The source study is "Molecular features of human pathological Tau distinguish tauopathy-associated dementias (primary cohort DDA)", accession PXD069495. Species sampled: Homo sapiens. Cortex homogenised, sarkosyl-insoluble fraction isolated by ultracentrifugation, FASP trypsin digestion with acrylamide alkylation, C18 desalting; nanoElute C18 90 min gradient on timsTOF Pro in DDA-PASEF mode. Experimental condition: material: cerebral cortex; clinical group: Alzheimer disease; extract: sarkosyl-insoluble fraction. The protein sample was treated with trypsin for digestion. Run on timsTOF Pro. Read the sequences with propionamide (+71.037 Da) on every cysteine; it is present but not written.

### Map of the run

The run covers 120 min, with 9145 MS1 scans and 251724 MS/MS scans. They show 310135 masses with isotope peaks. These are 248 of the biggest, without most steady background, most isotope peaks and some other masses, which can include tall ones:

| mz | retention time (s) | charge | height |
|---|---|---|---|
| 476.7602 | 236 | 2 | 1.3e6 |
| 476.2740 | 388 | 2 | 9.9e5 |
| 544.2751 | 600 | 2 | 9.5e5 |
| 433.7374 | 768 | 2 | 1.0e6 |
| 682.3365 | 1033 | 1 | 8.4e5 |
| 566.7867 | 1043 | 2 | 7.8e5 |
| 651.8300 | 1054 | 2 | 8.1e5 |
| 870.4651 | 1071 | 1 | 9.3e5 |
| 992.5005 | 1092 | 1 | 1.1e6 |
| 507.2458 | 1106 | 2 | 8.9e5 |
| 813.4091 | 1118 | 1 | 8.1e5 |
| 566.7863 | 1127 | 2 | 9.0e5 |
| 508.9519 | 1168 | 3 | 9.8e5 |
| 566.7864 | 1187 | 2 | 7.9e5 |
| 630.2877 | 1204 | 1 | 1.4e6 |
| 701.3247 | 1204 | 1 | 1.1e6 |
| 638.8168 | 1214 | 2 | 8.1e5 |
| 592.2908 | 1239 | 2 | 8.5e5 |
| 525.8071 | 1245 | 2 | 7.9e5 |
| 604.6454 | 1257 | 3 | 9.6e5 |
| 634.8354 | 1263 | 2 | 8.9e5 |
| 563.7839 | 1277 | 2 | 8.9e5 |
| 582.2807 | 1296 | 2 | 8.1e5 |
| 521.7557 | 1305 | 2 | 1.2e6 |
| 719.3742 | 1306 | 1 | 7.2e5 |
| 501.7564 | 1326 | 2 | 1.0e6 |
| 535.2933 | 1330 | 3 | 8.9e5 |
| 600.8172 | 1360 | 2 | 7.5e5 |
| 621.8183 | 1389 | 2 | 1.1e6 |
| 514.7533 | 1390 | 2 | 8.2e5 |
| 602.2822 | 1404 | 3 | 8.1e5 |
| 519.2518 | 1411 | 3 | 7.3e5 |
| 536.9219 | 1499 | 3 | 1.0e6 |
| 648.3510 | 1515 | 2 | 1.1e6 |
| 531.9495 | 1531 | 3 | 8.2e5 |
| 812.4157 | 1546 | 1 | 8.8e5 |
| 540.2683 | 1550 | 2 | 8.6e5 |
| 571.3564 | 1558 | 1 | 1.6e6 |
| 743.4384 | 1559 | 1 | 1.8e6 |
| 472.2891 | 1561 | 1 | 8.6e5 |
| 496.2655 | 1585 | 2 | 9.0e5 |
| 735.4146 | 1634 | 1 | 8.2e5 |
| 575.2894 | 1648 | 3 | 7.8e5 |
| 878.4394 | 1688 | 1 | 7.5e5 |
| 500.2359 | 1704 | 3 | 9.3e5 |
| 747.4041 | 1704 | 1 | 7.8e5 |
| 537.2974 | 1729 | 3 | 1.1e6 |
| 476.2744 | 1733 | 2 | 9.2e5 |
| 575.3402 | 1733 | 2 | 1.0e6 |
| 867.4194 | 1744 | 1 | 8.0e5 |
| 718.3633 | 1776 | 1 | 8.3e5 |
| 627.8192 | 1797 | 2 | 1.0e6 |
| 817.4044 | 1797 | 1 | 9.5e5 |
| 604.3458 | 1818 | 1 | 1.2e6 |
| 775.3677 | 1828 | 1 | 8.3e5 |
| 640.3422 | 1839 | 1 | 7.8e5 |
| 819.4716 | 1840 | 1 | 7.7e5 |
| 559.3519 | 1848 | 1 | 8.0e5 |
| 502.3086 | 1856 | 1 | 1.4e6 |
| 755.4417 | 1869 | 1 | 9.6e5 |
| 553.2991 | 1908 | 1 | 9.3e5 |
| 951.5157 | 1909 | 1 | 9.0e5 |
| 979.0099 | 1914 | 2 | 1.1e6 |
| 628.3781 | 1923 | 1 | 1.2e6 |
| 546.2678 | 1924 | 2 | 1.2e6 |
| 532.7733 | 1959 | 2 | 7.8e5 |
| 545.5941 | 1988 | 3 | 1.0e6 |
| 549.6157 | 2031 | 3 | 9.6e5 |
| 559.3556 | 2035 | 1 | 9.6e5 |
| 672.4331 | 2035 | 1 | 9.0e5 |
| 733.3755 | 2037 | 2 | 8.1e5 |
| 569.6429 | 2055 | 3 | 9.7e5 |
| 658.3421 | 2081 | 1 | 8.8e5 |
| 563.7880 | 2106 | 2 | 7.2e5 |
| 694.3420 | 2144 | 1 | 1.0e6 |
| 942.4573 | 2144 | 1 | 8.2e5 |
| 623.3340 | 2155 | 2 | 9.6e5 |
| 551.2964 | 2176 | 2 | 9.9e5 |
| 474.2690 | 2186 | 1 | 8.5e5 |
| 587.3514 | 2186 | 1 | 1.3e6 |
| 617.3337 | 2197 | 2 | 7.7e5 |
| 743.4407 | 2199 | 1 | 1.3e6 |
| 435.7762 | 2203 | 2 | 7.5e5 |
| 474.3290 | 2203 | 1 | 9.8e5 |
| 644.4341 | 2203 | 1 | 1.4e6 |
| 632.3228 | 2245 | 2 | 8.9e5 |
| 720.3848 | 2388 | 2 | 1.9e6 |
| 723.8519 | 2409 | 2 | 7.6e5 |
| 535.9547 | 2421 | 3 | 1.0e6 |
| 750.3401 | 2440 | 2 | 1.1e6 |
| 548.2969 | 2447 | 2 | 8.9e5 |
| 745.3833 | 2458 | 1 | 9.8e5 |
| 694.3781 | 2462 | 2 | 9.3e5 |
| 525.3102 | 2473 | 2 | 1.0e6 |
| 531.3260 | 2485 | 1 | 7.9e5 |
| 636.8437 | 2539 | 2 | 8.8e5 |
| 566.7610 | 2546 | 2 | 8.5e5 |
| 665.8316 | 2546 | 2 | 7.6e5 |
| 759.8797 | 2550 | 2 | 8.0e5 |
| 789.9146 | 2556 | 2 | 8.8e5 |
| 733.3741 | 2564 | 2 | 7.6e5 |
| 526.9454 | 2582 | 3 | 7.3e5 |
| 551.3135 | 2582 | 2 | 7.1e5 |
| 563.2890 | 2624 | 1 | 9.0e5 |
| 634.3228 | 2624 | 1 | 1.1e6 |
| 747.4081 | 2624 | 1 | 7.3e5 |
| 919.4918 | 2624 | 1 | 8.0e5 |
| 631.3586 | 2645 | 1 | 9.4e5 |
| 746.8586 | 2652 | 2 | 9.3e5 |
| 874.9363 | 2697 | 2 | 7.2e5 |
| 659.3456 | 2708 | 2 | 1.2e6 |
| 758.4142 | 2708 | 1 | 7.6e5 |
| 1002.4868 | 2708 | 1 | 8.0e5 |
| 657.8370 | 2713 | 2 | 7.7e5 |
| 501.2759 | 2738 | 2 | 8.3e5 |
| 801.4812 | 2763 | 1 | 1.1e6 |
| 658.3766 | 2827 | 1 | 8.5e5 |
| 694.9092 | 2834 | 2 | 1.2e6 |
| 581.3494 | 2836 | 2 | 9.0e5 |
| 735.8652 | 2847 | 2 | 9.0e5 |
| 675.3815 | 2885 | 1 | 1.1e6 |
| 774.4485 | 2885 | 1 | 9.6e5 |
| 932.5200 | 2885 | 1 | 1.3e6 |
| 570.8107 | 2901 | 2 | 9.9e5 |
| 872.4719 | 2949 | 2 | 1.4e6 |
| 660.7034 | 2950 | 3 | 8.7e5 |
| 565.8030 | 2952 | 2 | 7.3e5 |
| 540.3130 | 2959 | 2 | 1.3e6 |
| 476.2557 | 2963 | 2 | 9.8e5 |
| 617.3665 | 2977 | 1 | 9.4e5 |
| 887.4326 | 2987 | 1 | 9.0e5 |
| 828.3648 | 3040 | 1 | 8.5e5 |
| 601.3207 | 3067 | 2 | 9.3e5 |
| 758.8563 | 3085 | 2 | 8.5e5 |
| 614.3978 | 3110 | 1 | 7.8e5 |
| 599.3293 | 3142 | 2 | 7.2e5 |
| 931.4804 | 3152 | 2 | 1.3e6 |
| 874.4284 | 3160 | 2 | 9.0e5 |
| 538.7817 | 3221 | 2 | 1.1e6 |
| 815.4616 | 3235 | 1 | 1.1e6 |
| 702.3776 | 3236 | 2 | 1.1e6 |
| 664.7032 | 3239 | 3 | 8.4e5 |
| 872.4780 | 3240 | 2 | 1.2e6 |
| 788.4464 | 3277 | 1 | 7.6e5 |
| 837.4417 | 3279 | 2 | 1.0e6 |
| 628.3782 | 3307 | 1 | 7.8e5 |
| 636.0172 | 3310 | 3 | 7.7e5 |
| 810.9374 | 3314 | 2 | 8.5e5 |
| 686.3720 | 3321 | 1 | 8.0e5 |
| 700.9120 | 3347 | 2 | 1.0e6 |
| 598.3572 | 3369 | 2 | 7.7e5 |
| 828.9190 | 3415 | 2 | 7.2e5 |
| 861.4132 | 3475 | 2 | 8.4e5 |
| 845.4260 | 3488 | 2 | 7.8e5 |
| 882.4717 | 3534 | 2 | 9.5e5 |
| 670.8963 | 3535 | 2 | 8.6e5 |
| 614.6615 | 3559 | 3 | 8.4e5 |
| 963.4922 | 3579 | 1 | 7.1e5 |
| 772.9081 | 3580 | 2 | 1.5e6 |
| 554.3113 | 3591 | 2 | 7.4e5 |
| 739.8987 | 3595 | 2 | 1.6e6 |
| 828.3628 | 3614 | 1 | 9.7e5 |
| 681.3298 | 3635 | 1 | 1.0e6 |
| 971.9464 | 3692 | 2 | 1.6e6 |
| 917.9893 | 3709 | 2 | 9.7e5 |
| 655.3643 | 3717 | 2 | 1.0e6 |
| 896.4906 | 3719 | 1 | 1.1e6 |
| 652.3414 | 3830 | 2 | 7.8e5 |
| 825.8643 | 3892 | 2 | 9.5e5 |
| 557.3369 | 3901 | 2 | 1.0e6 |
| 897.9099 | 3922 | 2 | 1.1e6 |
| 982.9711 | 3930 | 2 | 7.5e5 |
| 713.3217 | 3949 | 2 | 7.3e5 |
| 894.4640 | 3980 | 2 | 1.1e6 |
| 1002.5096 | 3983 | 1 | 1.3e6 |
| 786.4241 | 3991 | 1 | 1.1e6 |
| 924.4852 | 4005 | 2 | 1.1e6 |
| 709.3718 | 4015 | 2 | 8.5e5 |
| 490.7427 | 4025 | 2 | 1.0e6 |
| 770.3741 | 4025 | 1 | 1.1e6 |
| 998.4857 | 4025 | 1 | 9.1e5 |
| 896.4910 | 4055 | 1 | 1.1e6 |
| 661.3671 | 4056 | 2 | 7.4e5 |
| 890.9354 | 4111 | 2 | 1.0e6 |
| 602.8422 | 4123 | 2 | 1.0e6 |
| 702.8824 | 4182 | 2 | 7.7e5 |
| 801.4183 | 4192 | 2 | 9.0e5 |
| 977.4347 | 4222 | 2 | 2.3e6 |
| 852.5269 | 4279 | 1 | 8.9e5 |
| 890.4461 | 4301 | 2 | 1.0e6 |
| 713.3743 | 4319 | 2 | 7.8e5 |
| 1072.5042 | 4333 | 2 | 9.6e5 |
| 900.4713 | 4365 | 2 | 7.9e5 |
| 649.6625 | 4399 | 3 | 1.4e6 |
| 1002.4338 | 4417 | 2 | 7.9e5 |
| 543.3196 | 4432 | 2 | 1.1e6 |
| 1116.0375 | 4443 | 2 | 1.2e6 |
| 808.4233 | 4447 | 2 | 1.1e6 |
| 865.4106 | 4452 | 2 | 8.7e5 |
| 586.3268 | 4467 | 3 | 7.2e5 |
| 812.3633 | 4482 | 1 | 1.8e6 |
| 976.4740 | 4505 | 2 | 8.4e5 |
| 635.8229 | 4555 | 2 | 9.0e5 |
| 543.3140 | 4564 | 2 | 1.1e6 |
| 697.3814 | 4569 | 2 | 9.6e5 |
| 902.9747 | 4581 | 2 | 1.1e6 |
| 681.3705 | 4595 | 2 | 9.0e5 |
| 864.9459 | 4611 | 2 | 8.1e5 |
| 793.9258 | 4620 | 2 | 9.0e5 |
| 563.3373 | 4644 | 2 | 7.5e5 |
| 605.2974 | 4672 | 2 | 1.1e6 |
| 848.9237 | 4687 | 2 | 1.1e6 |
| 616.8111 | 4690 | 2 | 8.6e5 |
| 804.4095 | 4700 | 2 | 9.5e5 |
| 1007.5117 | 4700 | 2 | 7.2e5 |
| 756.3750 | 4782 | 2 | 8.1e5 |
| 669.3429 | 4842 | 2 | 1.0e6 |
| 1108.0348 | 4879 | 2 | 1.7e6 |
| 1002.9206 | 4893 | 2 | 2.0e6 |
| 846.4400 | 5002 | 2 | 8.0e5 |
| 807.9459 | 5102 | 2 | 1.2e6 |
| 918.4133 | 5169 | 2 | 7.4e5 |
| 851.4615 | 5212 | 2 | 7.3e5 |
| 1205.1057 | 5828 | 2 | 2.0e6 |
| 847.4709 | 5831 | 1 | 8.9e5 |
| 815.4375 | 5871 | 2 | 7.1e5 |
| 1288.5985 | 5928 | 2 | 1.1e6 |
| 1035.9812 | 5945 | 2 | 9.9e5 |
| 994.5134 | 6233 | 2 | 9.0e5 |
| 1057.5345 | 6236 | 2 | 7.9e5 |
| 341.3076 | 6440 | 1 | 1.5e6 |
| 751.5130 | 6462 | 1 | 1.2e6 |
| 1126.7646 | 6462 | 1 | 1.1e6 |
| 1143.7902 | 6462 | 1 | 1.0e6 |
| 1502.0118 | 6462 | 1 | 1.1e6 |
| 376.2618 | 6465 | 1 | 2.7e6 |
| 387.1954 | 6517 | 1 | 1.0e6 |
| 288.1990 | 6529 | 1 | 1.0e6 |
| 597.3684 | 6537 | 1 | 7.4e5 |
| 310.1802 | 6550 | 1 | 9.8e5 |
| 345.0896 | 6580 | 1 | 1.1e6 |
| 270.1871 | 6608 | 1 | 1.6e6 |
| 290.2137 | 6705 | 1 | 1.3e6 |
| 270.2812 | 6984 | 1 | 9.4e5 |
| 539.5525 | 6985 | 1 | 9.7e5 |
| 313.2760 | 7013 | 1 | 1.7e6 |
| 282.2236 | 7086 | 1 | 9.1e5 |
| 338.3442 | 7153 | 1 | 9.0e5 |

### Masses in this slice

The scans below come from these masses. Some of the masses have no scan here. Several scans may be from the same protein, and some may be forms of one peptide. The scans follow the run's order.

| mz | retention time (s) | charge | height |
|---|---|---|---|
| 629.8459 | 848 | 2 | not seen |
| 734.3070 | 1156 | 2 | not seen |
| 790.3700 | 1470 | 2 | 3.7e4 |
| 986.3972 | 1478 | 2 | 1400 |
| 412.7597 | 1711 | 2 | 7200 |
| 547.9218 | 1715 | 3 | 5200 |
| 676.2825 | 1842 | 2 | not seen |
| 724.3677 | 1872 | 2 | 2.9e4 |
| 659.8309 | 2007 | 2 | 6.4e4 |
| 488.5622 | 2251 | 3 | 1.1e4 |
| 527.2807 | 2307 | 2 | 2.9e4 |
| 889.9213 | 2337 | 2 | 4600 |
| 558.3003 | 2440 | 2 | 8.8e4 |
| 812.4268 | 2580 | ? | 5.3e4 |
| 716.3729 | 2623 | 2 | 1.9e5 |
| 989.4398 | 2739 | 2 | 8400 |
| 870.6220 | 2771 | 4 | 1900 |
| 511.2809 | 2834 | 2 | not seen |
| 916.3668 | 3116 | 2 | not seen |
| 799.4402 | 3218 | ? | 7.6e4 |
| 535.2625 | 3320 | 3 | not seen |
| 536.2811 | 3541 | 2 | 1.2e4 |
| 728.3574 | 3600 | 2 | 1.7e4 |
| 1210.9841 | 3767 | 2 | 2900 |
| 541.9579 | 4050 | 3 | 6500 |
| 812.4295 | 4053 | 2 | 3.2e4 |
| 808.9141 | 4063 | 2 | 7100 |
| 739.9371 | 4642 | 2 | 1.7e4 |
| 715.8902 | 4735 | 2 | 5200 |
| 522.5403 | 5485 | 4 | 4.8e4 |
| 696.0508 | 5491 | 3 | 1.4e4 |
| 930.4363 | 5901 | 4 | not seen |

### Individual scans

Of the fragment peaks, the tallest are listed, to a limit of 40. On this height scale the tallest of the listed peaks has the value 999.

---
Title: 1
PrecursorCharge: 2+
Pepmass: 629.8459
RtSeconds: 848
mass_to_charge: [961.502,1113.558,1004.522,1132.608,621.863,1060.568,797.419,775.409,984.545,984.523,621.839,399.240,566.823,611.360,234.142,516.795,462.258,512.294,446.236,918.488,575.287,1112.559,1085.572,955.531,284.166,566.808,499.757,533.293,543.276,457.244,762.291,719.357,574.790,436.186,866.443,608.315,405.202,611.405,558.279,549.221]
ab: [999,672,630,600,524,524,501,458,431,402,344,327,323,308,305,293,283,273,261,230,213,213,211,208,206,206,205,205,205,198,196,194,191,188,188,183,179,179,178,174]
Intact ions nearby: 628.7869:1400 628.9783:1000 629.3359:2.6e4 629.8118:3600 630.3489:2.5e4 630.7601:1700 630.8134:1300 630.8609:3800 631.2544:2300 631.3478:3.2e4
Best hit: IRQNVADSVEK
Conf.: good, 90%
Not ruled out: none
Protein: Phosphatidylinositol 3,4,5-trisphosphate-dependent Rac exchanger 1 protein (PREX1, Q8TCU6)
Matched peaks:
462.258 → y4
512.294 → b4
611.360 → b5
797.419 → b7
866.443 → b8-H2O
1112.559 → b10

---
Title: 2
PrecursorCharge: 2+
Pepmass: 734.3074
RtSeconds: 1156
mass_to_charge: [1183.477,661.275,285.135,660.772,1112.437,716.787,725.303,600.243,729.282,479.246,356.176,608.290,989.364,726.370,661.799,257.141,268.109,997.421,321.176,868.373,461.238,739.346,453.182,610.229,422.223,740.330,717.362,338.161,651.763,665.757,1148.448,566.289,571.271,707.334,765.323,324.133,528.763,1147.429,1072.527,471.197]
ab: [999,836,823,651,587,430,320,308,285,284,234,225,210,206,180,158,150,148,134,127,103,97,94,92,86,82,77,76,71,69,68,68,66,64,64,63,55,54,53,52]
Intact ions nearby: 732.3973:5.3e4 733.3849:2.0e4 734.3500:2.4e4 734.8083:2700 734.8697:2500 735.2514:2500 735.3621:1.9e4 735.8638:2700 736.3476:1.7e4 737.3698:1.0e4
Best hit: FHADEEMEGTSSK
Conf.: firm, 99%
Not ruled out: none
Protein: Phosphatidylinositol 3,4,5-trisphosphate-dependent Rac exchanger 1 protein (PREX1, Q8TCU6)
Matched peaks:
257.141 → a2
285.135 → b2
321.176 → y3
338.161 → b3-H2O
356.176 → b3
422.223 → y4
453.182 → b4-H2O
461.238 → y5-H2O
471.197 → b4
479.246 → y5
600.243 → b5
608.290 → y6
651.763 → y12-H2O^2
660.772 → y12^2
661.275 → y12^2 iso1
725.303 → precursor-H2O^2
729.282 → b6
868.373 → y8
989.364 → b8
997.421 → y9
1112.437 → y10
1147.429 → b10
1183.477 → y11

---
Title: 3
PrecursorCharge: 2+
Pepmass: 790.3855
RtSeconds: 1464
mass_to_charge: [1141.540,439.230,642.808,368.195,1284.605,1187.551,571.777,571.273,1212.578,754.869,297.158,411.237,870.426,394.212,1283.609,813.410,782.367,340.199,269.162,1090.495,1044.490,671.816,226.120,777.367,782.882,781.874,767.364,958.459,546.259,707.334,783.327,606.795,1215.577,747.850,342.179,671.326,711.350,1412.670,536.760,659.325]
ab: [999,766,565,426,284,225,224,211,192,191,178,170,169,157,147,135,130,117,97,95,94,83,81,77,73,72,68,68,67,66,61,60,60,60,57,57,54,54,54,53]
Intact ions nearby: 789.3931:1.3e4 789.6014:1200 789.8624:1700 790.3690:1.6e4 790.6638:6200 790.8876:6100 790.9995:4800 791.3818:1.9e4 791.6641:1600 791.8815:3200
Best hit: APGAAAPSSGPGPCAAAR
Conf.: firm, 99%
Not ruled out: none
Protein: Phosphatidylinositol 3,4,5-trisphosphate-dependent Rac exchanger 1 protein (PREX1, Q8TCU6)
Matched peaks:
226.120 → b3
269.162 → a4
297.158 → b4
340.199 → a5
368.195 → b5
411.237 → a6
439.230 → b6
571.273 → y12^2
571.777 → y12^2 iso1
606.795 → y13^2
659.325 → y6
754.869 → y17^2
767.364 → b10
781.874 → precursor-NH3^2
813.410 → y8
870.426 → y9
1044.490 → y11
1141.540 → y12
1212.578 → y13
1283.609 → y14

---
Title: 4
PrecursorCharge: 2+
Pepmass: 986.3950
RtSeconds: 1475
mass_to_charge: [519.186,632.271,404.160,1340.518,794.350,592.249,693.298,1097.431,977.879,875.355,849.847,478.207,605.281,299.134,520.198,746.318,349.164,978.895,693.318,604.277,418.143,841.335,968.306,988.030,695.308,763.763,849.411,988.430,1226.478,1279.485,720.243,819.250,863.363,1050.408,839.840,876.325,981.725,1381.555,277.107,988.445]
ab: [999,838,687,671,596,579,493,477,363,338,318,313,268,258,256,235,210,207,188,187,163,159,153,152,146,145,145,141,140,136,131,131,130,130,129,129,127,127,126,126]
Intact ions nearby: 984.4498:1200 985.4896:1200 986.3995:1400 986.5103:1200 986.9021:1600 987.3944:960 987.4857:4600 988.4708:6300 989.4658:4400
Best hit: TCQDINECETTNECR
Conf.: firm, 99%
Not ruled out: none
Protein: EGF-containing fibulin-like extracellular matrix protein 1 (EFEMP1, Q12805)
Matched peaks:
349.164 → y2
404.160 → b3
478.207 → y3
519.186 → b4
592.249 → y4
604.277 → a5
632.271 → b5
693.298 → y5
746.318 → b6
794.350 → y6
839.840 → y13-H2O^2
875.355 → b7
977.879 → precursor-NH3^2
1097.431 → y8
1226.478 → y9
1279.485 → b10
1340.518 → y10

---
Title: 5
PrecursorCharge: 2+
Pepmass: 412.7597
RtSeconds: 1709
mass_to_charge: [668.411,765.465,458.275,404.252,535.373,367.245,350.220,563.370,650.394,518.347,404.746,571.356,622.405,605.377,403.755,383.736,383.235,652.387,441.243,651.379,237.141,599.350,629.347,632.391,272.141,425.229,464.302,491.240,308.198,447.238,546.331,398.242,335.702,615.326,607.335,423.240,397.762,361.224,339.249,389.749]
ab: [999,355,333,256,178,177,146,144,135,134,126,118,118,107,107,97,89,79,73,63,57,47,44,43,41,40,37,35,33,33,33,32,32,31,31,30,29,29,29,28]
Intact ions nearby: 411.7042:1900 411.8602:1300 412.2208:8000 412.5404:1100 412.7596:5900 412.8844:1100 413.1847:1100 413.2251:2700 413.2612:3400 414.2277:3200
Best hit: RPLPVSR
Conf.: firm, 99%
Not ruled out: none
Protein: Proteasome subunit alpha type-1 (PSMA1, P25786)
Matched peaks:
308.198 → internal PLP
339.249 → a3
350.220 → b3-NH3
361.224 → y3
367.245 → b3
403.755 → precursor-H2O^2
404.252 → precursor-NH3^2
441.243 → y4-NH3
458.275 → y4
464.302 → b4
535.373 → a5
546.331 → b5-NH3
563.370 → b5
571.356 → y5
622.405 → a6
632.391 → b6-H2O
650.394 → b6
651.379 → y6-NH3
668.411 → y6

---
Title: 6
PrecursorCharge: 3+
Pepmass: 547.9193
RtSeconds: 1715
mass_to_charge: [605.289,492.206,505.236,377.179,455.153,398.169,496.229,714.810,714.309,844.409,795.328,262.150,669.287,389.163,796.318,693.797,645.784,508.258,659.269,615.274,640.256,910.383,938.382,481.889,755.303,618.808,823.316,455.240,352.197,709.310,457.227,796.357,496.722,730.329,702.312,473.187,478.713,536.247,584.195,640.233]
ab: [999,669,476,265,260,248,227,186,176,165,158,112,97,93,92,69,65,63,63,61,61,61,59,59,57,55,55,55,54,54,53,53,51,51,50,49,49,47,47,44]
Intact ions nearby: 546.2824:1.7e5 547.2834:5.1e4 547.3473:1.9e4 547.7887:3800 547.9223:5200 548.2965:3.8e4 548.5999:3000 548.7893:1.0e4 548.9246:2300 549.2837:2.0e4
Best hit: TLHSDDEGT(-18.01)VLDDSR
Conf.: fair, 80%
Not ruled out: TLHSDDE(-18.01)GTVLDDSR, speculative, 5%; something unlisted, speculative, 15%
The peaks do not settle the modification site.
Protein: AH receptor-interacting protein (AIP, O00170)
Matched peaks under the best match:
262.150 → y2
352.197 → b3
377.179 → y3
455.153 → internal HSDD
478.713 → y9-NH3^2
492.206 → y4
536.247 → b5-H2O
605.289 → y5
645.784 → y12^2
669.287 → b6
714.309 → y13^2
714.810 → y13^2 iso1
844.409 → y8
938.382 → b9

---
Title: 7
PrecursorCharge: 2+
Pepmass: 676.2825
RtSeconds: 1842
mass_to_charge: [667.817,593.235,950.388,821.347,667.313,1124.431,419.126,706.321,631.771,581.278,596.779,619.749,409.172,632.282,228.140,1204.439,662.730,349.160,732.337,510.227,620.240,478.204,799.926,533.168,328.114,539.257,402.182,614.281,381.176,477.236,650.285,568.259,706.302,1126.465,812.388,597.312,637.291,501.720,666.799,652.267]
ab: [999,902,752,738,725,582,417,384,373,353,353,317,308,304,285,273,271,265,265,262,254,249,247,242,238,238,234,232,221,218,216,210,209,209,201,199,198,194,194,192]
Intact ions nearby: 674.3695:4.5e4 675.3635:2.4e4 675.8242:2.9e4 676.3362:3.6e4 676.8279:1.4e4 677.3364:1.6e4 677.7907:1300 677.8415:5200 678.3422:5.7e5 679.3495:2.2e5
Best hit: LNCEDIDECR
Conf.: firm, 99%
Not ruled out: none
Protein: EGF-containing fibulin-like extracellular matrix protein 1 (EFEMP1, Q12805)
Matched peaks:
402.182 → b3
419.126 → internal CED
478.204 → y3
533.168 → internal NCED
593.235 → y4
619.749 → y9^2
706.321 → y5
821.347 → y6
950.388 → y7
1124.431 → y8

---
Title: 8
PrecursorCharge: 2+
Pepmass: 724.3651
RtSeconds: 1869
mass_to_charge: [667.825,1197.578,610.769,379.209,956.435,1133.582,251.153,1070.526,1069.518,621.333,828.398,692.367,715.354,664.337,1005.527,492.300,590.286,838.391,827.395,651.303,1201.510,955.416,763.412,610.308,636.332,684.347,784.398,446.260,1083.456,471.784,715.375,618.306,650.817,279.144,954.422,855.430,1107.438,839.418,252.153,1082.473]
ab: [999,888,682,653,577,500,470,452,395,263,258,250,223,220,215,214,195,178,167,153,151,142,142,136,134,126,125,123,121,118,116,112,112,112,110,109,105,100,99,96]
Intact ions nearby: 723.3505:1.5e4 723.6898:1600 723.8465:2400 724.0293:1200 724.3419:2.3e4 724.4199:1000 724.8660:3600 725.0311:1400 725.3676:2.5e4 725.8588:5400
Best hit: IHQIEYAM(+15.99)EAVK
Conf.: firm, 99%
Not ruled out: none
Protein: Proteasome subunit alpha type-1 (PSMA1, P25786)
Matched peaks:
251.153 → b2
379.209 → b3
446.260 → y4
492.300 → b4
590.286 → y10-H2O^2
621.333 → b5
651.303 → b11^2
664.337 → y6
667.825 → y11^2
692.367 → precursor-CH4SO^2
715.354 → precursor-H2O^2
784.398 → b6
827.395 → y7
855.430 → b7
956.435 → y8
1005.527 → y9-CH4SO
1069.518 → y9
1070.526 → y9 iso1
1133.582 → y10-CH4SO
1197.578 → y10

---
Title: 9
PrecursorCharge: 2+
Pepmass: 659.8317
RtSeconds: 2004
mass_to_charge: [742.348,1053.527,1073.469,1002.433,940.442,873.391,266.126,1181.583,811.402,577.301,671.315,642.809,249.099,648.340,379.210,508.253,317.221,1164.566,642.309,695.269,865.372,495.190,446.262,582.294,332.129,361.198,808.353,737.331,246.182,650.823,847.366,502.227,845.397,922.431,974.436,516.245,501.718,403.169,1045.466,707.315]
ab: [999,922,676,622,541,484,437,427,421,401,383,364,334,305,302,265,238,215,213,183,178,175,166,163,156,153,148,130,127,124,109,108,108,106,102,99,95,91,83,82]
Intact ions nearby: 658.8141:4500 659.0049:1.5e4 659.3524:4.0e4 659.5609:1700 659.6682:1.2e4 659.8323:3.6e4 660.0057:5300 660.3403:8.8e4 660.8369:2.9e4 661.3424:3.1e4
Best hit: HQIEYAMEAVK
Conf.: firm, 99%
Not ruled out: none
Protein: Proteasome subunit alpha type-1 (PSMA1, P25786)
Matched peaks:
246.182 → y2
249.099 → b2-NH3
266.126 → b2
317.221 → y3
332.129 → internal AME
361.198 → b3-H2O
379.210 → b3
446.262 → y4
495.190 → internal EYAM
501.718 → b8^2
508.253 → b4
577.301 → y5
582.294 → y10-H2O^2
648.340 → y6
650.823 → precursor-H2O^2
671.315 → b5
742.348 → b6
811.402 → y7
845.397 → a7
873.391 → b7
922.431 → y8-H2O
940.442 → y8
974.436 → a8
1002.433 → b8
1053.527 → y9
1073.469 → b9
1164.566 → y10-NH3
1181.583 → y10

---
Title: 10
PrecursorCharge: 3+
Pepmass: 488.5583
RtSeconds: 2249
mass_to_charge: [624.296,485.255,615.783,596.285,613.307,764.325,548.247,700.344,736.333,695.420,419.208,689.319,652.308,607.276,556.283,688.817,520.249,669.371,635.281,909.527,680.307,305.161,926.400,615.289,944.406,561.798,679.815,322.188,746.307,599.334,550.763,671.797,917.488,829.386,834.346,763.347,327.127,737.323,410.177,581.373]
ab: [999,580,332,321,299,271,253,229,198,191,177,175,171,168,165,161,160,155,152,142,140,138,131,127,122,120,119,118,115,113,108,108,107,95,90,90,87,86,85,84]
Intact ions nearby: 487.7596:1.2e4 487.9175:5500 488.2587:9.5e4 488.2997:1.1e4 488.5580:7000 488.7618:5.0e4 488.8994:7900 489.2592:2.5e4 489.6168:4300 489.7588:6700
Best hit: SEFRDESQYFR
Conf.: firm, 99%
Not ruled out: none
Protein: Phosphatidylinositol 3,4,5-trisphosphate-dependent Rac exchanger 1 protein (PREX1, Q8TCU6)
Matched peaks:
305.161 → y2-NH3
322.188 → y2
419.208 → internal FRD
485.255 → y3
520.249 → b4
548.247 → internal EFRD
550.763 → y8^2
596.285 → y4-NH3
613.307 → y4
615.289 → y9-H2O^2
615.783 → y9-NH3^2
624.296 → y9^2
635.281 → b5
679.815 → y10-H2O^2
680.307 → y10-NH3^2
688.817 → y10^2
689.319 → y10^2 iso1
700.344 → y5
736.333 → a6
746.307 → b6-H2O
764.325 → b6
829.386 → y6
926.400 → y7-H2O
944.406 → y7

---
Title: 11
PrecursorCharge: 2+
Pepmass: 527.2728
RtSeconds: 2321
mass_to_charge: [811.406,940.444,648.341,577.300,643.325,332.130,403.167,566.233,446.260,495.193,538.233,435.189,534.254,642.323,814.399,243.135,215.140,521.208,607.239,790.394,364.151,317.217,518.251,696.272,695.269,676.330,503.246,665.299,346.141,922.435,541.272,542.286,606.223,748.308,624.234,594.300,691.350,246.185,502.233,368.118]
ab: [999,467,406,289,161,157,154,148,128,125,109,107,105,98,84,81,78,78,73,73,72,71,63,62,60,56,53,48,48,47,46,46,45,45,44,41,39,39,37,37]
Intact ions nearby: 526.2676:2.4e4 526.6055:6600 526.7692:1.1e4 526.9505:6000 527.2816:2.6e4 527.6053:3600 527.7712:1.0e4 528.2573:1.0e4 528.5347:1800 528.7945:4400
Relative to scan 9, the neutral mass is about 265.12 Da lighter. The peaks in common include that scan's y2, y3, y4, y5, y6, y7 and y8. Moved by the same mass: that scan's b4 to 243.135 (b2 here).
Best hit: IEYAMEAVK
Conf.: firm, 99%
Not ruled out: none
Protein: Proteasome subunit alpha type-1 (PSMA1, P25786)
Matched peaks:
215.140 → a2
243.135 → b2
246.185 → y2
317.217 → y3
332.130 → internal AME
346.141 → internal EYA-H2O
364.151 → internal EYA
403.167 → internal AMEA
446.260 → y4
495.193 → internal EYAM
577.300 → y5
648.341 → y6
811.406 → y7
922.435 → y8-H2O
940.444 → y8

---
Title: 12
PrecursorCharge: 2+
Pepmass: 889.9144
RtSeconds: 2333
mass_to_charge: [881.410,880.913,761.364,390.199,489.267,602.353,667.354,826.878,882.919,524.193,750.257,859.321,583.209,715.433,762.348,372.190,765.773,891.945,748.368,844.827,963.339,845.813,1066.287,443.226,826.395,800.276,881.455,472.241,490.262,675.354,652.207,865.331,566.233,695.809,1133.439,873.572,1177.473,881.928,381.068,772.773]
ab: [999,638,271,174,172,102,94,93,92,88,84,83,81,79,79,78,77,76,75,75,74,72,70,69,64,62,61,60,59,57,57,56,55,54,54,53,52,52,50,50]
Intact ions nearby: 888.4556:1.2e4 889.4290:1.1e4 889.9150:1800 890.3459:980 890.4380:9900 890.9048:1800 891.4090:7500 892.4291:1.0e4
Best hit: QEHCGCYTLLVENK
Conf.: firm, 99%
Not ruled out: none
Protein: Myosin light chain kinase, smooth muscle (MYLK, Q15746)
Matched peaks:
372.190 → y3-H2O
390.199 → y3
472.241 → y4-NH3
489.267 → y4
524.193 → b8-NH3^2
602.353 → y5
715.433 → y6
761.364 → y12^2
800.276 → b6
880.913 → precursor-H2O^2
881.410 → precursor-NH3^2
963.339 → b7
1177.473 → b9

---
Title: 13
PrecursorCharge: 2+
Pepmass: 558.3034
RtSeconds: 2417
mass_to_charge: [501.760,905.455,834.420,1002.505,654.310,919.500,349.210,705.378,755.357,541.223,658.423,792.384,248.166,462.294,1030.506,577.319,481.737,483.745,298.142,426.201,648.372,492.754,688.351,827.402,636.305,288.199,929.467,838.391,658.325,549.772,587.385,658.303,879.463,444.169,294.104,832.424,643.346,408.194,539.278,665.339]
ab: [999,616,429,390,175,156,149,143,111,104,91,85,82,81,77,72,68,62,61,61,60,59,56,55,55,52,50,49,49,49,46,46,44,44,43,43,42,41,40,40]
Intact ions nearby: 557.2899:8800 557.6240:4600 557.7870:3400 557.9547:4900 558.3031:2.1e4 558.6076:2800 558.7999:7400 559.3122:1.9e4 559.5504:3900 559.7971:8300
Best hit: LPAEQDLTTK
Conf.: firm, 99%
Not ruled out: none
Protein: Proteasome subunit alpha type-1 (PSMA1, P25786)
Matched peaks:
298.142 → internal PAE
349.210 → y3
426.201 → internal PAEQ
444.169 → internal AEQD
462.294 → y4
492.754 → y9-H2O^2
501.760 → y9^2
539.278 → b5
541.223 → internal PAEQD
577.319 → y5
636.305 → b6-H2O
654.310 → b6
688.351 → y6-NH3
705.378 → y6
834.420 → y7
905.455 → y8
1002.505 → y9

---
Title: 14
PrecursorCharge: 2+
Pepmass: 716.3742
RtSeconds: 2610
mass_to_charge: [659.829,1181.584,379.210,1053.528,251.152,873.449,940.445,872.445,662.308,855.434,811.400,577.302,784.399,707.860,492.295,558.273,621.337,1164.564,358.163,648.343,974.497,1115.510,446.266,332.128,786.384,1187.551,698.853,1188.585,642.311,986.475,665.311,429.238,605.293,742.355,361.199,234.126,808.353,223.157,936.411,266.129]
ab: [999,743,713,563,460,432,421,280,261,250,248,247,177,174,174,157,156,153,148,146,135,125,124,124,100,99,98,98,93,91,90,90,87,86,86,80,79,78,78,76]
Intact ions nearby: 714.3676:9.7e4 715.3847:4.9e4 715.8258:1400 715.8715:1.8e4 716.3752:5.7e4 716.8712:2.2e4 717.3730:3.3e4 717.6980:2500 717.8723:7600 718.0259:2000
Compared with scan 8, the neutral mass is about 15.98 Da lighter. Shared peaks include that scan's b2, b3, b4, b5, b6, b7 and y4. Moved by the same mass: that scan's y6 to 648.343, y7 to 811.400, y8 to 940.445, y9 to 1053.528, y10 to 1181.584.
Best hit: IHQIEYAMEAVK
Conf.: firm, 99%
Not ruled out: none
Protein: Proteasome subunit alpha type-1 (PSMA1, P25786)
Matched peaks:
223.157 → a2
251.152 → b2
332.128 → internal AME
361.199 → b3-H2O
379.210 → b3
429.238 → y4-NH3
446.266 → y4
492.295 → b4
558.273 → b9^2
577.302 → y5
621.337 → b5
648.343 → y6
659.829 → y11^2
707.860 → precursor-NH3^2
784.399 → b6
811.400 → y7
855.434 → b7
940.445 → y8
986.475 → b8
1053.528 → y9
1115.510 → b9
1164.564 → y10-NH3
1181.584 → y10

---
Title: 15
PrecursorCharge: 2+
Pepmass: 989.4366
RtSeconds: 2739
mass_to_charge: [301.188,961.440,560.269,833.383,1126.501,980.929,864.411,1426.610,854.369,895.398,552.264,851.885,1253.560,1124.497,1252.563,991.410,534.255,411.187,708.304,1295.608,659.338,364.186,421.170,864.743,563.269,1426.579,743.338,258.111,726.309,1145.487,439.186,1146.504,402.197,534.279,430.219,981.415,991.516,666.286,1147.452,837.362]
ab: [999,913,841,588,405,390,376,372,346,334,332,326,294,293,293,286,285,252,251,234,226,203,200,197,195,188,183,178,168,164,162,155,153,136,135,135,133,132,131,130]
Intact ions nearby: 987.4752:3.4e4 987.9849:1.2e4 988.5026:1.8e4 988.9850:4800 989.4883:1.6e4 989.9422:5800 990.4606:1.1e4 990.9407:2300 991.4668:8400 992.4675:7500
Best hit: not identified

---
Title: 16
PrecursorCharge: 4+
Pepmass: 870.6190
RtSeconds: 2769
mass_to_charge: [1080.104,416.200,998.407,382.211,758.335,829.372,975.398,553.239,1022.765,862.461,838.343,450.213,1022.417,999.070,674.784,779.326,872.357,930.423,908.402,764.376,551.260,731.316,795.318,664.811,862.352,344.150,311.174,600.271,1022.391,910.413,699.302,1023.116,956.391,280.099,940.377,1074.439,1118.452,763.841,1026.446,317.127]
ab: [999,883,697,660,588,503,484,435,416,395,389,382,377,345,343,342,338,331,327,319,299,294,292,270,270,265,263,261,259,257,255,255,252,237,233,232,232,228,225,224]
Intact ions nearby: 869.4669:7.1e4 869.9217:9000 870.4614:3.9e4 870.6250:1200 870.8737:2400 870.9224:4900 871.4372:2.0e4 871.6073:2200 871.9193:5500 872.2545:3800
Best hit: IQCAAGYEQSEHNVCQDIDECTAGTHNCR
Conf.: good, 90%
Not ruled out: none
Protein: EGF-containing fibulin-like extracellular matrix protein 1 (EFEMP1, Q12805)
Matched peaks:
317.127 → internal CAA
416.200 → b3
600.271 → y4
674.784 → y11^2
731.316 → y12^2
758.335 → y6
829.372 → y7
930.423 → y8
998.407 → y25^3
1080.104 → y27^3

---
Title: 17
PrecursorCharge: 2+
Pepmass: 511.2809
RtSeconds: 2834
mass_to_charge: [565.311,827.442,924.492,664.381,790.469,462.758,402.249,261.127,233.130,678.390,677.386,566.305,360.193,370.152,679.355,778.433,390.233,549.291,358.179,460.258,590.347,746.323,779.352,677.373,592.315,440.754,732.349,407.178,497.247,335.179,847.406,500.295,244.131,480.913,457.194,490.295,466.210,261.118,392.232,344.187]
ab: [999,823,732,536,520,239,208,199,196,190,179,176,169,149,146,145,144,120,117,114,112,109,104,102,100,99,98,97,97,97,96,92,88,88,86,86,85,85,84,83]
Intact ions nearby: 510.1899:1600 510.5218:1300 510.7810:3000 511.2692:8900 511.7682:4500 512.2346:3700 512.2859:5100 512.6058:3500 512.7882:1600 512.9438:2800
Best hit: PPYVYAVGR
Conf.: firm, 99%
Not ruled out: none
Protein: Phosphatidylinositol 3,4,5-trisphosphate-dependent Rac exchanger 1 protein (PREX1, Q8TCU6)
Matched peaks:
233.130 → internal PY-CO
261.127 → internal PY
358.179 → b3
360.193 → internal PYV
402.249 → y4
462.758 → y8^2
565.311 → y5
664.381 → y6
827.442 → y7
924.492 → y8

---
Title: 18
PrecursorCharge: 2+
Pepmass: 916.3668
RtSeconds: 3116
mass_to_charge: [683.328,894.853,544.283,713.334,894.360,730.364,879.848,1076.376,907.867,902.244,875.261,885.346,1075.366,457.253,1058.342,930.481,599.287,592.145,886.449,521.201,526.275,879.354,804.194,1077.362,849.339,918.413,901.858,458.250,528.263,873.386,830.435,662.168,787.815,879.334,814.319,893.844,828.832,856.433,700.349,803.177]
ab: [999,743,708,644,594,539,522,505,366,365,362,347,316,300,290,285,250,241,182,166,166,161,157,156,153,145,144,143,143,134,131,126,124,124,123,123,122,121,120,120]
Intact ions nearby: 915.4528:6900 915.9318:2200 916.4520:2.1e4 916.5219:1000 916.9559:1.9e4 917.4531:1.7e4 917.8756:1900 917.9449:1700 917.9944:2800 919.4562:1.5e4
Best hit: NQYDNDVTVWSPQGR with an iron(III) ion in place of three protons (+52.911 Da); the site is not settled
Conf.: tentative, 40%
Not ruled out: something unlisted, tentative, 60%
Protein: Proteasome subunit alpha type-1 (PSMA1, P25786), if the peptide is right
Matched peaks:
457.253 → y4
521.201 → b4
526.275 → y5-H2O
544.283 → y5
713.334 → y6-NH3
730.364 → y6
803.177 → b6
902.244 → b7
907.867 → precursor-NH3^2
930.481 → y8

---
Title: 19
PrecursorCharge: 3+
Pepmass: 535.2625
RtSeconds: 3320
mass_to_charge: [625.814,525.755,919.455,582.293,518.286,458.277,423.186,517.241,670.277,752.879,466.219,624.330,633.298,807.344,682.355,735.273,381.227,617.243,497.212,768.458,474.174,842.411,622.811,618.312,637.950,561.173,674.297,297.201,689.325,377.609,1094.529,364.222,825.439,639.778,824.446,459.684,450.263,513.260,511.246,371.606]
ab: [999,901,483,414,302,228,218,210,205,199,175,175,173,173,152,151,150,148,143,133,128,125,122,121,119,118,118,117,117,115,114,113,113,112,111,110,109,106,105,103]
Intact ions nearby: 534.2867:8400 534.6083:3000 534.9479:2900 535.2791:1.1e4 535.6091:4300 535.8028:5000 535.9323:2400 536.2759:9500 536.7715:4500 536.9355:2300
Best hit: (-17.03)-QEISIMNCLHHPK
Conf.: firm, 99%
Not ruled out: none
Protein: Myosin light chain kinase, smooth muscle (MYLK, Q15746)
Matched peaks:
381.227 → y3
423.186 → b4-H2O
517.241 → y8-NH3^2
518.286 → y4
525.755 → y8^2
582.293 → y9^2
625.814 → y10^2
682.355 → y11^2
919.455 → y7

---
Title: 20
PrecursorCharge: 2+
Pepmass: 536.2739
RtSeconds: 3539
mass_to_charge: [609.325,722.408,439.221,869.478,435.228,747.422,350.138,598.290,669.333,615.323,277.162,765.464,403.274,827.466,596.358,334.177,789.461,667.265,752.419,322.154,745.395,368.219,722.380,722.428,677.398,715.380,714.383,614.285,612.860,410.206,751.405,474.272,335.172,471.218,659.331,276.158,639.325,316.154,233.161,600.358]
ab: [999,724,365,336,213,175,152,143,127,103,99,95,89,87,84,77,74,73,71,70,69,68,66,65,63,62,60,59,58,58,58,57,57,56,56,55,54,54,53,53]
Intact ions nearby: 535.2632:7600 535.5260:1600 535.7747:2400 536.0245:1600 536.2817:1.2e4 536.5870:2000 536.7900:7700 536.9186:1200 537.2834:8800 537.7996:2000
Best hit: SDFLGLYEK
Conf.: firm, 99%
Not ruled out: none
Protein: Sorting nexin-1 (SNX1, Q13596)
Matched peaks:
276.158 → y2
334.177 → internal GLY
350.138 → b3
439.221 → y3
609.325 → y5
615.323 → b6-H2O
722.408 → y6
869.478 → y7

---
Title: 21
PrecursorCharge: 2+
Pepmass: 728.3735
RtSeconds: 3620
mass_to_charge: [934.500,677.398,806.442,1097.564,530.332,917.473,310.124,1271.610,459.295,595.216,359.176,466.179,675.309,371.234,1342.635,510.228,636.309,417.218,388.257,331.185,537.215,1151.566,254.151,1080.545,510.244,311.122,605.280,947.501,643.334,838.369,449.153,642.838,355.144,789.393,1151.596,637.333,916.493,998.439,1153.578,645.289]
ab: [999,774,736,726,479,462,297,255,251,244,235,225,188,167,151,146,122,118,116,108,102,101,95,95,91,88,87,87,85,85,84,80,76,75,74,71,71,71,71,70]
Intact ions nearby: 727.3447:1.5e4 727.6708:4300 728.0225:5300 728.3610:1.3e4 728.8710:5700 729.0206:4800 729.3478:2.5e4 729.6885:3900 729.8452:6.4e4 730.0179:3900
Best hit: IACYQEFAAQLK
Conf.: firm, 99%
Not ruled out: none
Protein: Phosphatidylinositol 3,4,5-trisphosphate-dependent Rac exchanger 1 protein (PREX1, Q8TCU6)
Matched peaks:
359.176 → b3
388.257 → y3
459.295 → y4
466.179 → internal CYQ
530.332 → y5
537.215 → internal ACYQ
595.216 → internal CYQE
636.309 → y10^2
677.398 → y6
806.442 → y7
916.493 → y8-H2O
917.473 → y8-NH3
934.500 → y8
1080.545 → y9-NH3
1097.564 → y9
1271.610 → y10

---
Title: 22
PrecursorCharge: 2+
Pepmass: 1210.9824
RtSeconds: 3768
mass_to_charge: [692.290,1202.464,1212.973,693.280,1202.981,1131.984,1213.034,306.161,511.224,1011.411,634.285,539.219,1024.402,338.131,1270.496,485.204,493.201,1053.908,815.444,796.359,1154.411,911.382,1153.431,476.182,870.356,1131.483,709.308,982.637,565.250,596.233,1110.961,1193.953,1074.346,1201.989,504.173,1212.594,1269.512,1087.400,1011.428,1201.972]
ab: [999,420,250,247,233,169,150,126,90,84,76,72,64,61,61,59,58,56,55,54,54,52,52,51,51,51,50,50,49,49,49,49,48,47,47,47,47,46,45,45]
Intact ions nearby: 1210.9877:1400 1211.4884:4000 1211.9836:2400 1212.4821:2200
Best hit: SNSSYLGSDEMGSGDELPCDMR
Conf.: good, 90%
Not ruled out: none
Protein: Phosphatidylinositol 3,4,5-trisphosphate-dependent Rac exchanger 1 protein (PREX1, Q8TCU6)
Matched peaks:
306.161 → y2
539.219 → b5
634.285 → b6-H2O
692.290 → y5
709.308 → b7
796.359 → b8
911.382 → b9
1153.431 → b11-H2O
1154.411 → b11-NH3
1201.972 → precursor-H2O^2
1202.464 → precursor-NH3^2

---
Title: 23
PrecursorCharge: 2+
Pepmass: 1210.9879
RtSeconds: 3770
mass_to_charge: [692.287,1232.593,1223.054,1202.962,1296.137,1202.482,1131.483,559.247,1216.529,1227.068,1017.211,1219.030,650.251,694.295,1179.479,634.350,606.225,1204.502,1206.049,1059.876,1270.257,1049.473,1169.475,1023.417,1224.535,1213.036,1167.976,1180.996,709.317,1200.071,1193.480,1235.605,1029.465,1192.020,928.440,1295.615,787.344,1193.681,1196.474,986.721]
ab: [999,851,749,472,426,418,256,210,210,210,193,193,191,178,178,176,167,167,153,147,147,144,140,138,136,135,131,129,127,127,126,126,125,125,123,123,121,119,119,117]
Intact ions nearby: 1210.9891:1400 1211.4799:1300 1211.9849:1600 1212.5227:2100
Best hit: SNSSYLGSDEMGSGDELPCDMR
Conf.: tentative, 60%
Not ruled out: something unlisted, tentative, 40%
Protein: Phosphatidylinositol 3,4,5-trisphosphate-dependent Rac exchanger 1 protein (PREX1, Q8TCU6), if the peptide is right
Matched peaks:
692.287 → y5
709.317 → b7
787.344 → y6-H2O
1023.417 → y18^2
1193.480 → y10
1202.482 → precursor-NH3^2

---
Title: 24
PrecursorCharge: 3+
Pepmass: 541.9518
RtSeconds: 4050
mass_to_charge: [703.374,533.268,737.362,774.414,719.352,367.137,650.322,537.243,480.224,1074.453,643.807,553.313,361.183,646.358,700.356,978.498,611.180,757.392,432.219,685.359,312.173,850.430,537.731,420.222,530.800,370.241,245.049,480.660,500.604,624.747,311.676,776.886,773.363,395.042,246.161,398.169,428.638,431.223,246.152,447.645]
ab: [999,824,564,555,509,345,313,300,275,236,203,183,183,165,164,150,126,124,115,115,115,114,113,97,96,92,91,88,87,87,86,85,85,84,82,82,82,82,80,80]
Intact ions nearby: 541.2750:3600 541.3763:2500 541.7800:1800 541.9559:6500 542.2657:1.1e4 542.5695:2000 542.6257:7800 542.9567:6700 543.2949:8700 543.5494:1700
Best hit: DNHIGISIAGLTADAR
Conf.: firm, 99%
Not ruled out: none
Protein: Proteasome subunit alpha type-1 (PSMA1, P25786)
Matched peaks:
246.152 → y2
361.183 → y3
367.137 → b3
432.219 → y4
480.224 → b4
533.268 → y5
537.243 → b5
646.358 → y6
650.322 → b6
685.359 → y7-H2O
703.374 → y7
719.352 → b7-H2O
737.362 → b7
757.392 → y8-NH3
774.414 → y8
850.430 → b8
978.498 → b10

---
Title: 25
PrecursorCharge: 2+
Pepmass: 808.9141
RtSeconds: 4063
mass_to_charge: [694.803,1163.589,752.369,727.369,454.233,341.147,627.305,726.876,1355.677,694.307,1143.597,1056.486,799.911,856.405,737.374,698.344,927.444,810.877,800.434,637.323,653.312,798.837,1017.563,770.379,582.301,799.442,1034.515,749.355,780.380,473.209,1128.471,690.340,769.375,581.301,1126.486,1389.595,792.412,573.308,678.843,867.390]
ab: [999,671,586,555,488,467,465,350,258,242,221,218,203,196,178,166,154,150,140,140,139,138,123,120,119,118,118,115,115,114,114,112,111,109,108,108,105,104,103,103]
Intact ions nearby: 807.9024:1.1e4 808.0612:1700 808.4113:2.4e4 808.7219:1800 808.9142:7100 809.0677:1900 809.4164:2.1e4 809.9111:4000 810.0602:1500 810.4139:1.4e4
Best hit: IPDQPDTLCFQIR
Conf.: good, 90%
Not ruled out: none
Protein: Phosphatidylinositol 3,4,5-trisphosphate-dependent Rac exchanger 1 protein (PREX1, Q8TCU6)
Matched peaks:
341.147 → internal PDQ
454.233 → b4
582.301 → y9^2
637.323 → y10-H2O^2
737.374 → y5
749.355 → b7-H2O
752.369 → y12^2
799.911 → precursor-H2O^2
1163.589 → y9

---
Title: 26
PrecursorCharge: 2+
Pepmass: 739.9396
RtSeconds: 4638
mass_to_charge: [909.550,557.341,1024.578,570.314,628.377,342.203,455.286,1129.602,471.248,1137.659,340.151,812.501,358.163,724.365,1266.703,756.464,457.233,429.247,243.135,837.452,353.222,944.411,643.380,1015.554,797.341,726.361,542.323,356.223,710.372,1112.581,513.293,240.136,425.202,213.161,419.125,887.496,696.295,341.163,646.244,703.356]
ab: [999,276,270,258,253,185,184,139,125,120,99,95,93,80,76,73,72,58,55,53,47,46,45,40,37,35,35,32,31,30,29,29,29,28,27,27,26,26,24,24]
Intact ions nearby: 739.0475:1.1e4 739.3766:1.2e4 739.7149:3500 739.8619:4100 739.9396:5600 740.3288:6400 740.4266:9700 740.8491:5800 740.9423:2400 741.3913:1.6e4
Best hit: VLELDPALAPVVSR
Conf.: firm, 99%
Not ruled out: none
Protein: AH receptor-interacting protein (AIP, O00170)
Matched peaks:
213.161 → b2
243.135 → internal LE
340.151 → internal ELD-H2O
342.203 → b3
358.163 → internal ELD
455.286 → b4
471.248 → internal LELD
557.341 → y5
570.314 → b5
628.377 → y6
812.501 → y8
909.550 → y9
1024.578 → y10
1137.659 → y11
1266.703 → y12

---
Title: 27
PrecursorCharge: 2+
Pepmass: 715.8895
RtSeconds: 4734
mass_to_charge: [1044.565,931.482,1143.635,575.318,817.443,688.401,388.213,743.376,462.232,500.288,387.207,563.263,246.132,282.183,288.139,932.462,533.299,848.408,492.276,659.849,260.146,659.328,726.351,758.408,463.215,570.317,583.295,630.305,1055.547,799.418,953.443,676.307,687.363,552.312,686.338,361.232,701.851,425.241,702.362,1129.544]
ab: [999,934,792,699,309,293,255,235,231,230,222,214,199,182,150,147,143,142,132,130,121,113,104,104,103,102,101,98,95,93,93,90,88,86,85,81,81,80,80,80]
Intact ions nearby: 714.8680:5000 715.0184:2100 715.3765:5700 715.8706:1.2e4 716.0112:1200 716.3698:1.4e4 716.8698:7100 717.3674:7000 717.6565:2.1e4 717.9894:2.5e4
Best hit: LCVLNEILGTER
Conf.: firm, 99%
Not ruled out: none
Protein: Phosphatidylinositol 3,4,5-trisphosphate-dependent Rac exchanger 1 protein (PREX1, Q8TCU6)
Matched peaks:
260.146 → a2
288.139 → b2
387.207 → b3
462.232 → y4
500.288 → b4
575.318 → y5
688.401 → y6
726.351 → b6-NH3
743.376 → b6
799.418 → y7-H2O
817.443 → y7
931.482 → y8
1044.565 → y9
1143.635 → y10

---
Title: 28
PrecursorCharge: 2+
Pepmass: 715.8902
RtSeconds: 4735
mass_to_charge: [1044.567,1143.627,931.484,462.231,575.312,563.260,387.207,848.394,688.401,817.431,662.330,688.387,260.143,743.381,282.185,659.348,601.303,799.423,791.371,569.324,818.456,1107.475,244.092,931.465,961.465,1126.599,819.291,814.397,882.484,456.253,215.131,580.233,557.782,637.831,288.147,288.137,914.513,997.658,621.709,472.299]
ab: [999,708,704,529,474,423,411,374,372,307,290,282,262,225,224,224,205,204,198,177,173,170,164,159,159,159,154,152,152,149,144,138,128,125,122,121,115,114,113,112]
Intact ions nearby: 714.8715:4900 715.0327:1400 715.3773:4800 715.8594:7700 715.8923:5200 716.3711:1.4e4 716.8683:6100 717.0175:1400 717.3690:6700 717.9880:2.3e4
Same precursor as scan 27 and at about the same time. Recurring here: that scan's b6, y4, y5, y6, y7, y8, y9 and y10.
Best hit: LCVLNEILGTER
Conf.: firm, 99%
Not ruled out: none
Protein: Phosphatidylinositol 3,4,5-trisphosphate-dependent Rac exchanger 1 protein (PREX1, Q8TCU6)
Matched peaks:
244.092 → internal NE
260.143 → a2
288.137 → b2
387.207 → b3
462.231 → y4
575.312 → y5
659.348 → y11^2
688.401 → y6
743.381 → b6
799.423 → y7-H2O
817.431 → y7
931.484 → y8
1044.567 → y9
1126.599 → y10-NH3
1143.627 → y10

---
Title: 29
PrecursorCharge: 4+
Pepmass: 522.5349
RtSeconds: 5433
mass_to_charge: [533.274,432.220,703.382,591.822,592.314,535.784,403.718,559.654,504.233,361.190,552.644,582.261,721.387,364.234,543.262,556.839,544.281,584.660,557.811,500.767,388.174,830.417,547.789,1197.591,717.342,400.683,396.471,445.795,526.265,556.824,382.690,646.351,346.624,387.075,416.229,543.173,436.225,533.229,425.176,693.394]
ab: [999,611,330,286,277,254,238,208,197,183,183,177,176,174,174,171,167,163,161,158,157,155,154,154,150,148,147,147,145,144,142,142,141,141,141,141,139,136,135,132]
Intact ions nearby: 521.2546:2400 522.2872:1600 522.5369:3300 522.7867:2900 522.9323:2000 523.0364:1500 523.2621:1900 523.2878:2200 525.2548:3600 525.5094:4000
Against scan 24, the neutral mass is about 463.28 Da heavier. Shared peaks include scan 24's y3, y4, y5, y6 and y7. Shifted by that mass: scan 24's b3 to 830.417 (b7 here).
Best hit: ILHVDN(+0.98)HIGISIAGLTADAR
Conf.: good, 85%
Not ruled out: something unlisted, speculative, 15%
Protein: Proteasome subunit alpha type-1 (PSMA1, P25786)
Matched peaks:
361.190 → y3
364.234 → b3
432.220 → y4
500.767 → b9^2
533.274 → y5
552.644 → b16^3
591.822 → b11-H2O^2
592.314 → b11-NH3^2
646.351 → y6
703.382 → y7
721.387 → b14^2
830.417 → b7

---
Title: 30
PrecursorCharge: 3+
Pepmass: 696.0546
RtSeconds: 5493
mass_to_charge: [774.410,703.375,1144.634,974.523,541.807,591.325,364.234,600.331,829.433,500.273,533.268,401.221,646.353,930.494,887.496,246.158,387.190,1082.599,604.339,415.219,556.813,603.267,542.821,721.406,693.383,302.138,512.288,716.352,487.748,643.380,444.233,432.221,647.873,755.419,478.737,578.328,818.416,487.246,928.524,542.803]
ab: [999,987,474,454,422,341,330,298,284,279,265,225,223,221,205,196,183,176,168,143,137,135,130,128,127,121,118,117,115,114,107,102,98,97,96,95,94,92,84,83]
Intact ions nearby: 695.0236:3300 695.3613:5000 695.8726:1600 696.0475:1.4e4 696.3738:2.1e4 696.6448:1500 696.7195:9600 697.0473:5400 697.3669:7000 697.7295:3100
Compared with scan 29, the neutral mass is about 0.97 Da lighter. Recurring here: that scan's b3, y4, y5, y6 and y7. Moved by the same mass, divided by the ion's charge: scan 29's b7 to 829.433, b9^2 to 500.273.
Best hit: ILHVDNHIGISIAGLTADAR
Conf.: firm, 99%
Not ruled out: none
Protein: Proteasome subunit alpha type-1 (PSMA1, P25786)
Matched peaks:
246.158 → y2
364.234 → b3
415.219 → b7^2
432.221 → y4
500.273 → b9^2
533.268 → y5
556.813 → b10^2
578.328 → b5
591.325 → b11-H2O^2
600.331 → b11^2
646.353 → y6
647.873 → b12-H2O^2
703.375 → y7
774.410 → y8
829.433 → b7
887.496 → y9
930.494 → y18^2
974.523 → y10
1144.634 → y12

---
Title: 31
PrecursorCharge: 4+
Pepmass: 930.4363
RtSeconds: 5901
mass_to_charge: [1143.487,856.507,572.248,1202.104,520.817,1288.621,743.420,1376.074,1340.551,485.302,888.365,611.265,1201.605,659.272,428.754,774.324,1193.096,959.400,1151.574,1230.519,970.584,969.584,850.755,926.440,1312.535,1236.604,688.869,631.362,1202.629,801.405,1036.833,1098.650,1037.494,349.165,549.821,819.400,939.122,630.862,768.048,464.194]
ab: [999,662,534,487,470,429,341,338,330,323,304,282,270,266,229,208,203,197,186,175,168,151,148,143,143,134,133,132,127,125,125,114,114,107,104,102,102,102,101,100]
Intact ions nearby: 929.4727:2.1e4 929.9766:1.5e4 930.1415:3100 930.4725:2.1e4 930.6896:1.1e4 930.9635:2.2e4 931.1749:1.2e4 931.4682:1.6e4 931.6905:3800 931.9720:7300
Best hit: RPYGVGLLIAGYDDMGPHIFQTCPSANYFDCR
Conf.: good, 90%
Not ruled out: none
Protein: Proteasome subunit alpha type-1 (PSMA1, P25786)
Matched peaks:
349.165 → y2
428.754 → b8^2
464.194 → y3
485.302 → b9^2
520.817 → b10^2
572.248 → y9^2
611.265 → y4
630.862 → b12^2
631.362 → b12^2 iso1
659.272 → y10^2
743.420 → b7
774.324 → y5
801.405 → b22^3
856.507 → b8
888.365 → y6
959.400 → y7
969.584 → b9
970.584 → b9 iso1
1036.833 → b28^3
1143.487 → y9
1193.096 → b22-NH3^2
1201.605 → b22^2
1202.104 → b22^2 iso1
1288.621 → b23^2

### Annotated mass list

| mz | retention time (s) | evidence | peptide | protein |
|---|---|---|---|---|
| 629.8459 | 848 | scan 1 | IRQNVADSVEK | PREX1 |
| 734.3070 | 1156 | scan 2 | FHADEEMEGTSSK | PREX1 |
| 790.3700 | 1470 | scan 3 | APGAAAPSSGPGPCAAAR | PREX1 |
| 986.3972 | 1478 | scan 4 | TCQDINECETTNECR | EFEMP1 |
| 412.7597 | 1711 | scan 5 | RPLPVSR | PSMA1 |
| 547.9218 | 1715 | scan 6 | TLHSDDEGT(-18.01)VLDDSR (site uncertain) | AIP |
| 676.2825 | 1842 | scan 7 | LNCEDIDECR | EFEMP1 |
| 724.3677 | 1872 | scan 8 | IHQIEYAM(+15.99)EAVK | PSMA1 |
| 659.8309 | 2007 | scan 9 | HQIEYAMEAVK | PSMA1 |
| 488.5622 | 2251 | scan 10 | SEFRDESQYFR | PREX1 |
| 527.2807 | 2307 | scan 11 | IEYAMEAVK | PSMA1 |
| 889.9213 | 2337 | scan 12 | QEHCGCYTLLVENK | MYLK |
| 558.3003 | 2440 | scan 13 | LPAEQDLTTK | PSMA1 |
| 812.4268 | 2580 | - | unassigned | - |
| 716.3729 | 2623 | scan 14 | IHQIEYAMEAVK | PSMA1 |
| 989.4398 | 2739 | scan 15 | unassigned | - |
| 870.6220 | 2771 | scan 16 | IQCAAGYEQSEHNVCQDIDECTAGTHNCR | EFEMP1 |
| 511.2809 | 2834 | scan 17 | PPYVYAVGR | PREX1 |
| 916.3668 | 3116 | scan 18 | NQYDNDVTVWSPQGR + an iron(III) ion in place of three protons (+52.911 Da) (site open) (only a guess) | PSMA1, if the peptide is right |
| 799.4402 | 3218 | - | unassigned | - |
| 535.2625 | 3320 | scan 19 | (-17.03)-QEISIMNCLHHPK | MYLK |
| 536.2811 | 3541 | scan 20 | SDFLGLYEK | SNX1 |
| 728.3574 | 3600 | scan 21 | IACYQEFAAQLK | PREX1 |
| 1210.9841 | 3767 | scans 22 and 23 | SNSSYLGSDEMGSGDELPCDMR | PREX1 |
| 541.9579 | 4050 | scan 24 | DNHIGISIAGLTADAR | PSMA1 |
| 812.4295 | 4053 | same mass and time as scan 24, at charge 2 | DNHIGISIAGLTADAR | PSMA1 |
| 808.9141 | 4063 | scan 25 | IPDQPDTLCFQIR | PREX1 |
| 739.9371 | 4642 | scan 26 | VLELDPALAPVVSR | AIP |
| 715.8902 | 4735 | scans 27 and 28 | LCVLNEILGTER | PREX1 |
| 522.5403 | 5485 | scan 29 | ILHVDN(+0.98)HIGISIAGLTADAR | PSMA1 |
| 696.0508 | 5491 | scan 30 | ILHVDNHIGISIAGLTADAR | PSMA1 |
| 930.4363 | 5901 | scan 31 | RPYGVGLLIAGYDDMGPHIFQTCPSANYFDCR | PSMA1 |

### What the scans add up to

- Scans 1, 2, 3, 10, 17, 21, 22, 25, 27 and 28: 9 peptides of Phosphatidylinositol 3,4,5-trisphosphate-dependent Rac exchanger 1 protein (PREX1, Q8TCU6). These scans cover residues 24-41, 51-62, 79-89, 584-607, 712-724, 728-736, 934-945 and 1188-1209 of its 1659 residues. Scan 23 may belong here too.
- Scans 4, 7 and 16: 3 peptides of EGF-containing fibulin-like extracellular matrix protein 1 (EFEMP1, Q12805). These scans cover residues 157-185, 290-299 and 331-345 of its 493 residues.
- Scans 5, 8, 9, 11, 13, 14, 24, 29, 30 and 31: 8 peptides of Proteasome subunit alpha type-1 (PSMA1, P25786). These scans cover residues 19-30, 63-82, 101-107, 126-157 and 199-208 of its 263 residues. Scan 18 may belong here too.
- Scans 6 and 26: 2 peptides of AH receptor-interacting protein (AIP, O00170). These scans cover residues 40-54 and 291-304 of its 330 residues.
- Scans 12 and 19: 2 peptides of Myosin light chain kinase, smooth muscle (MYLK, Q15746). These scans cover residues 1302-1315 and 1508-1520 of its 1914 residues.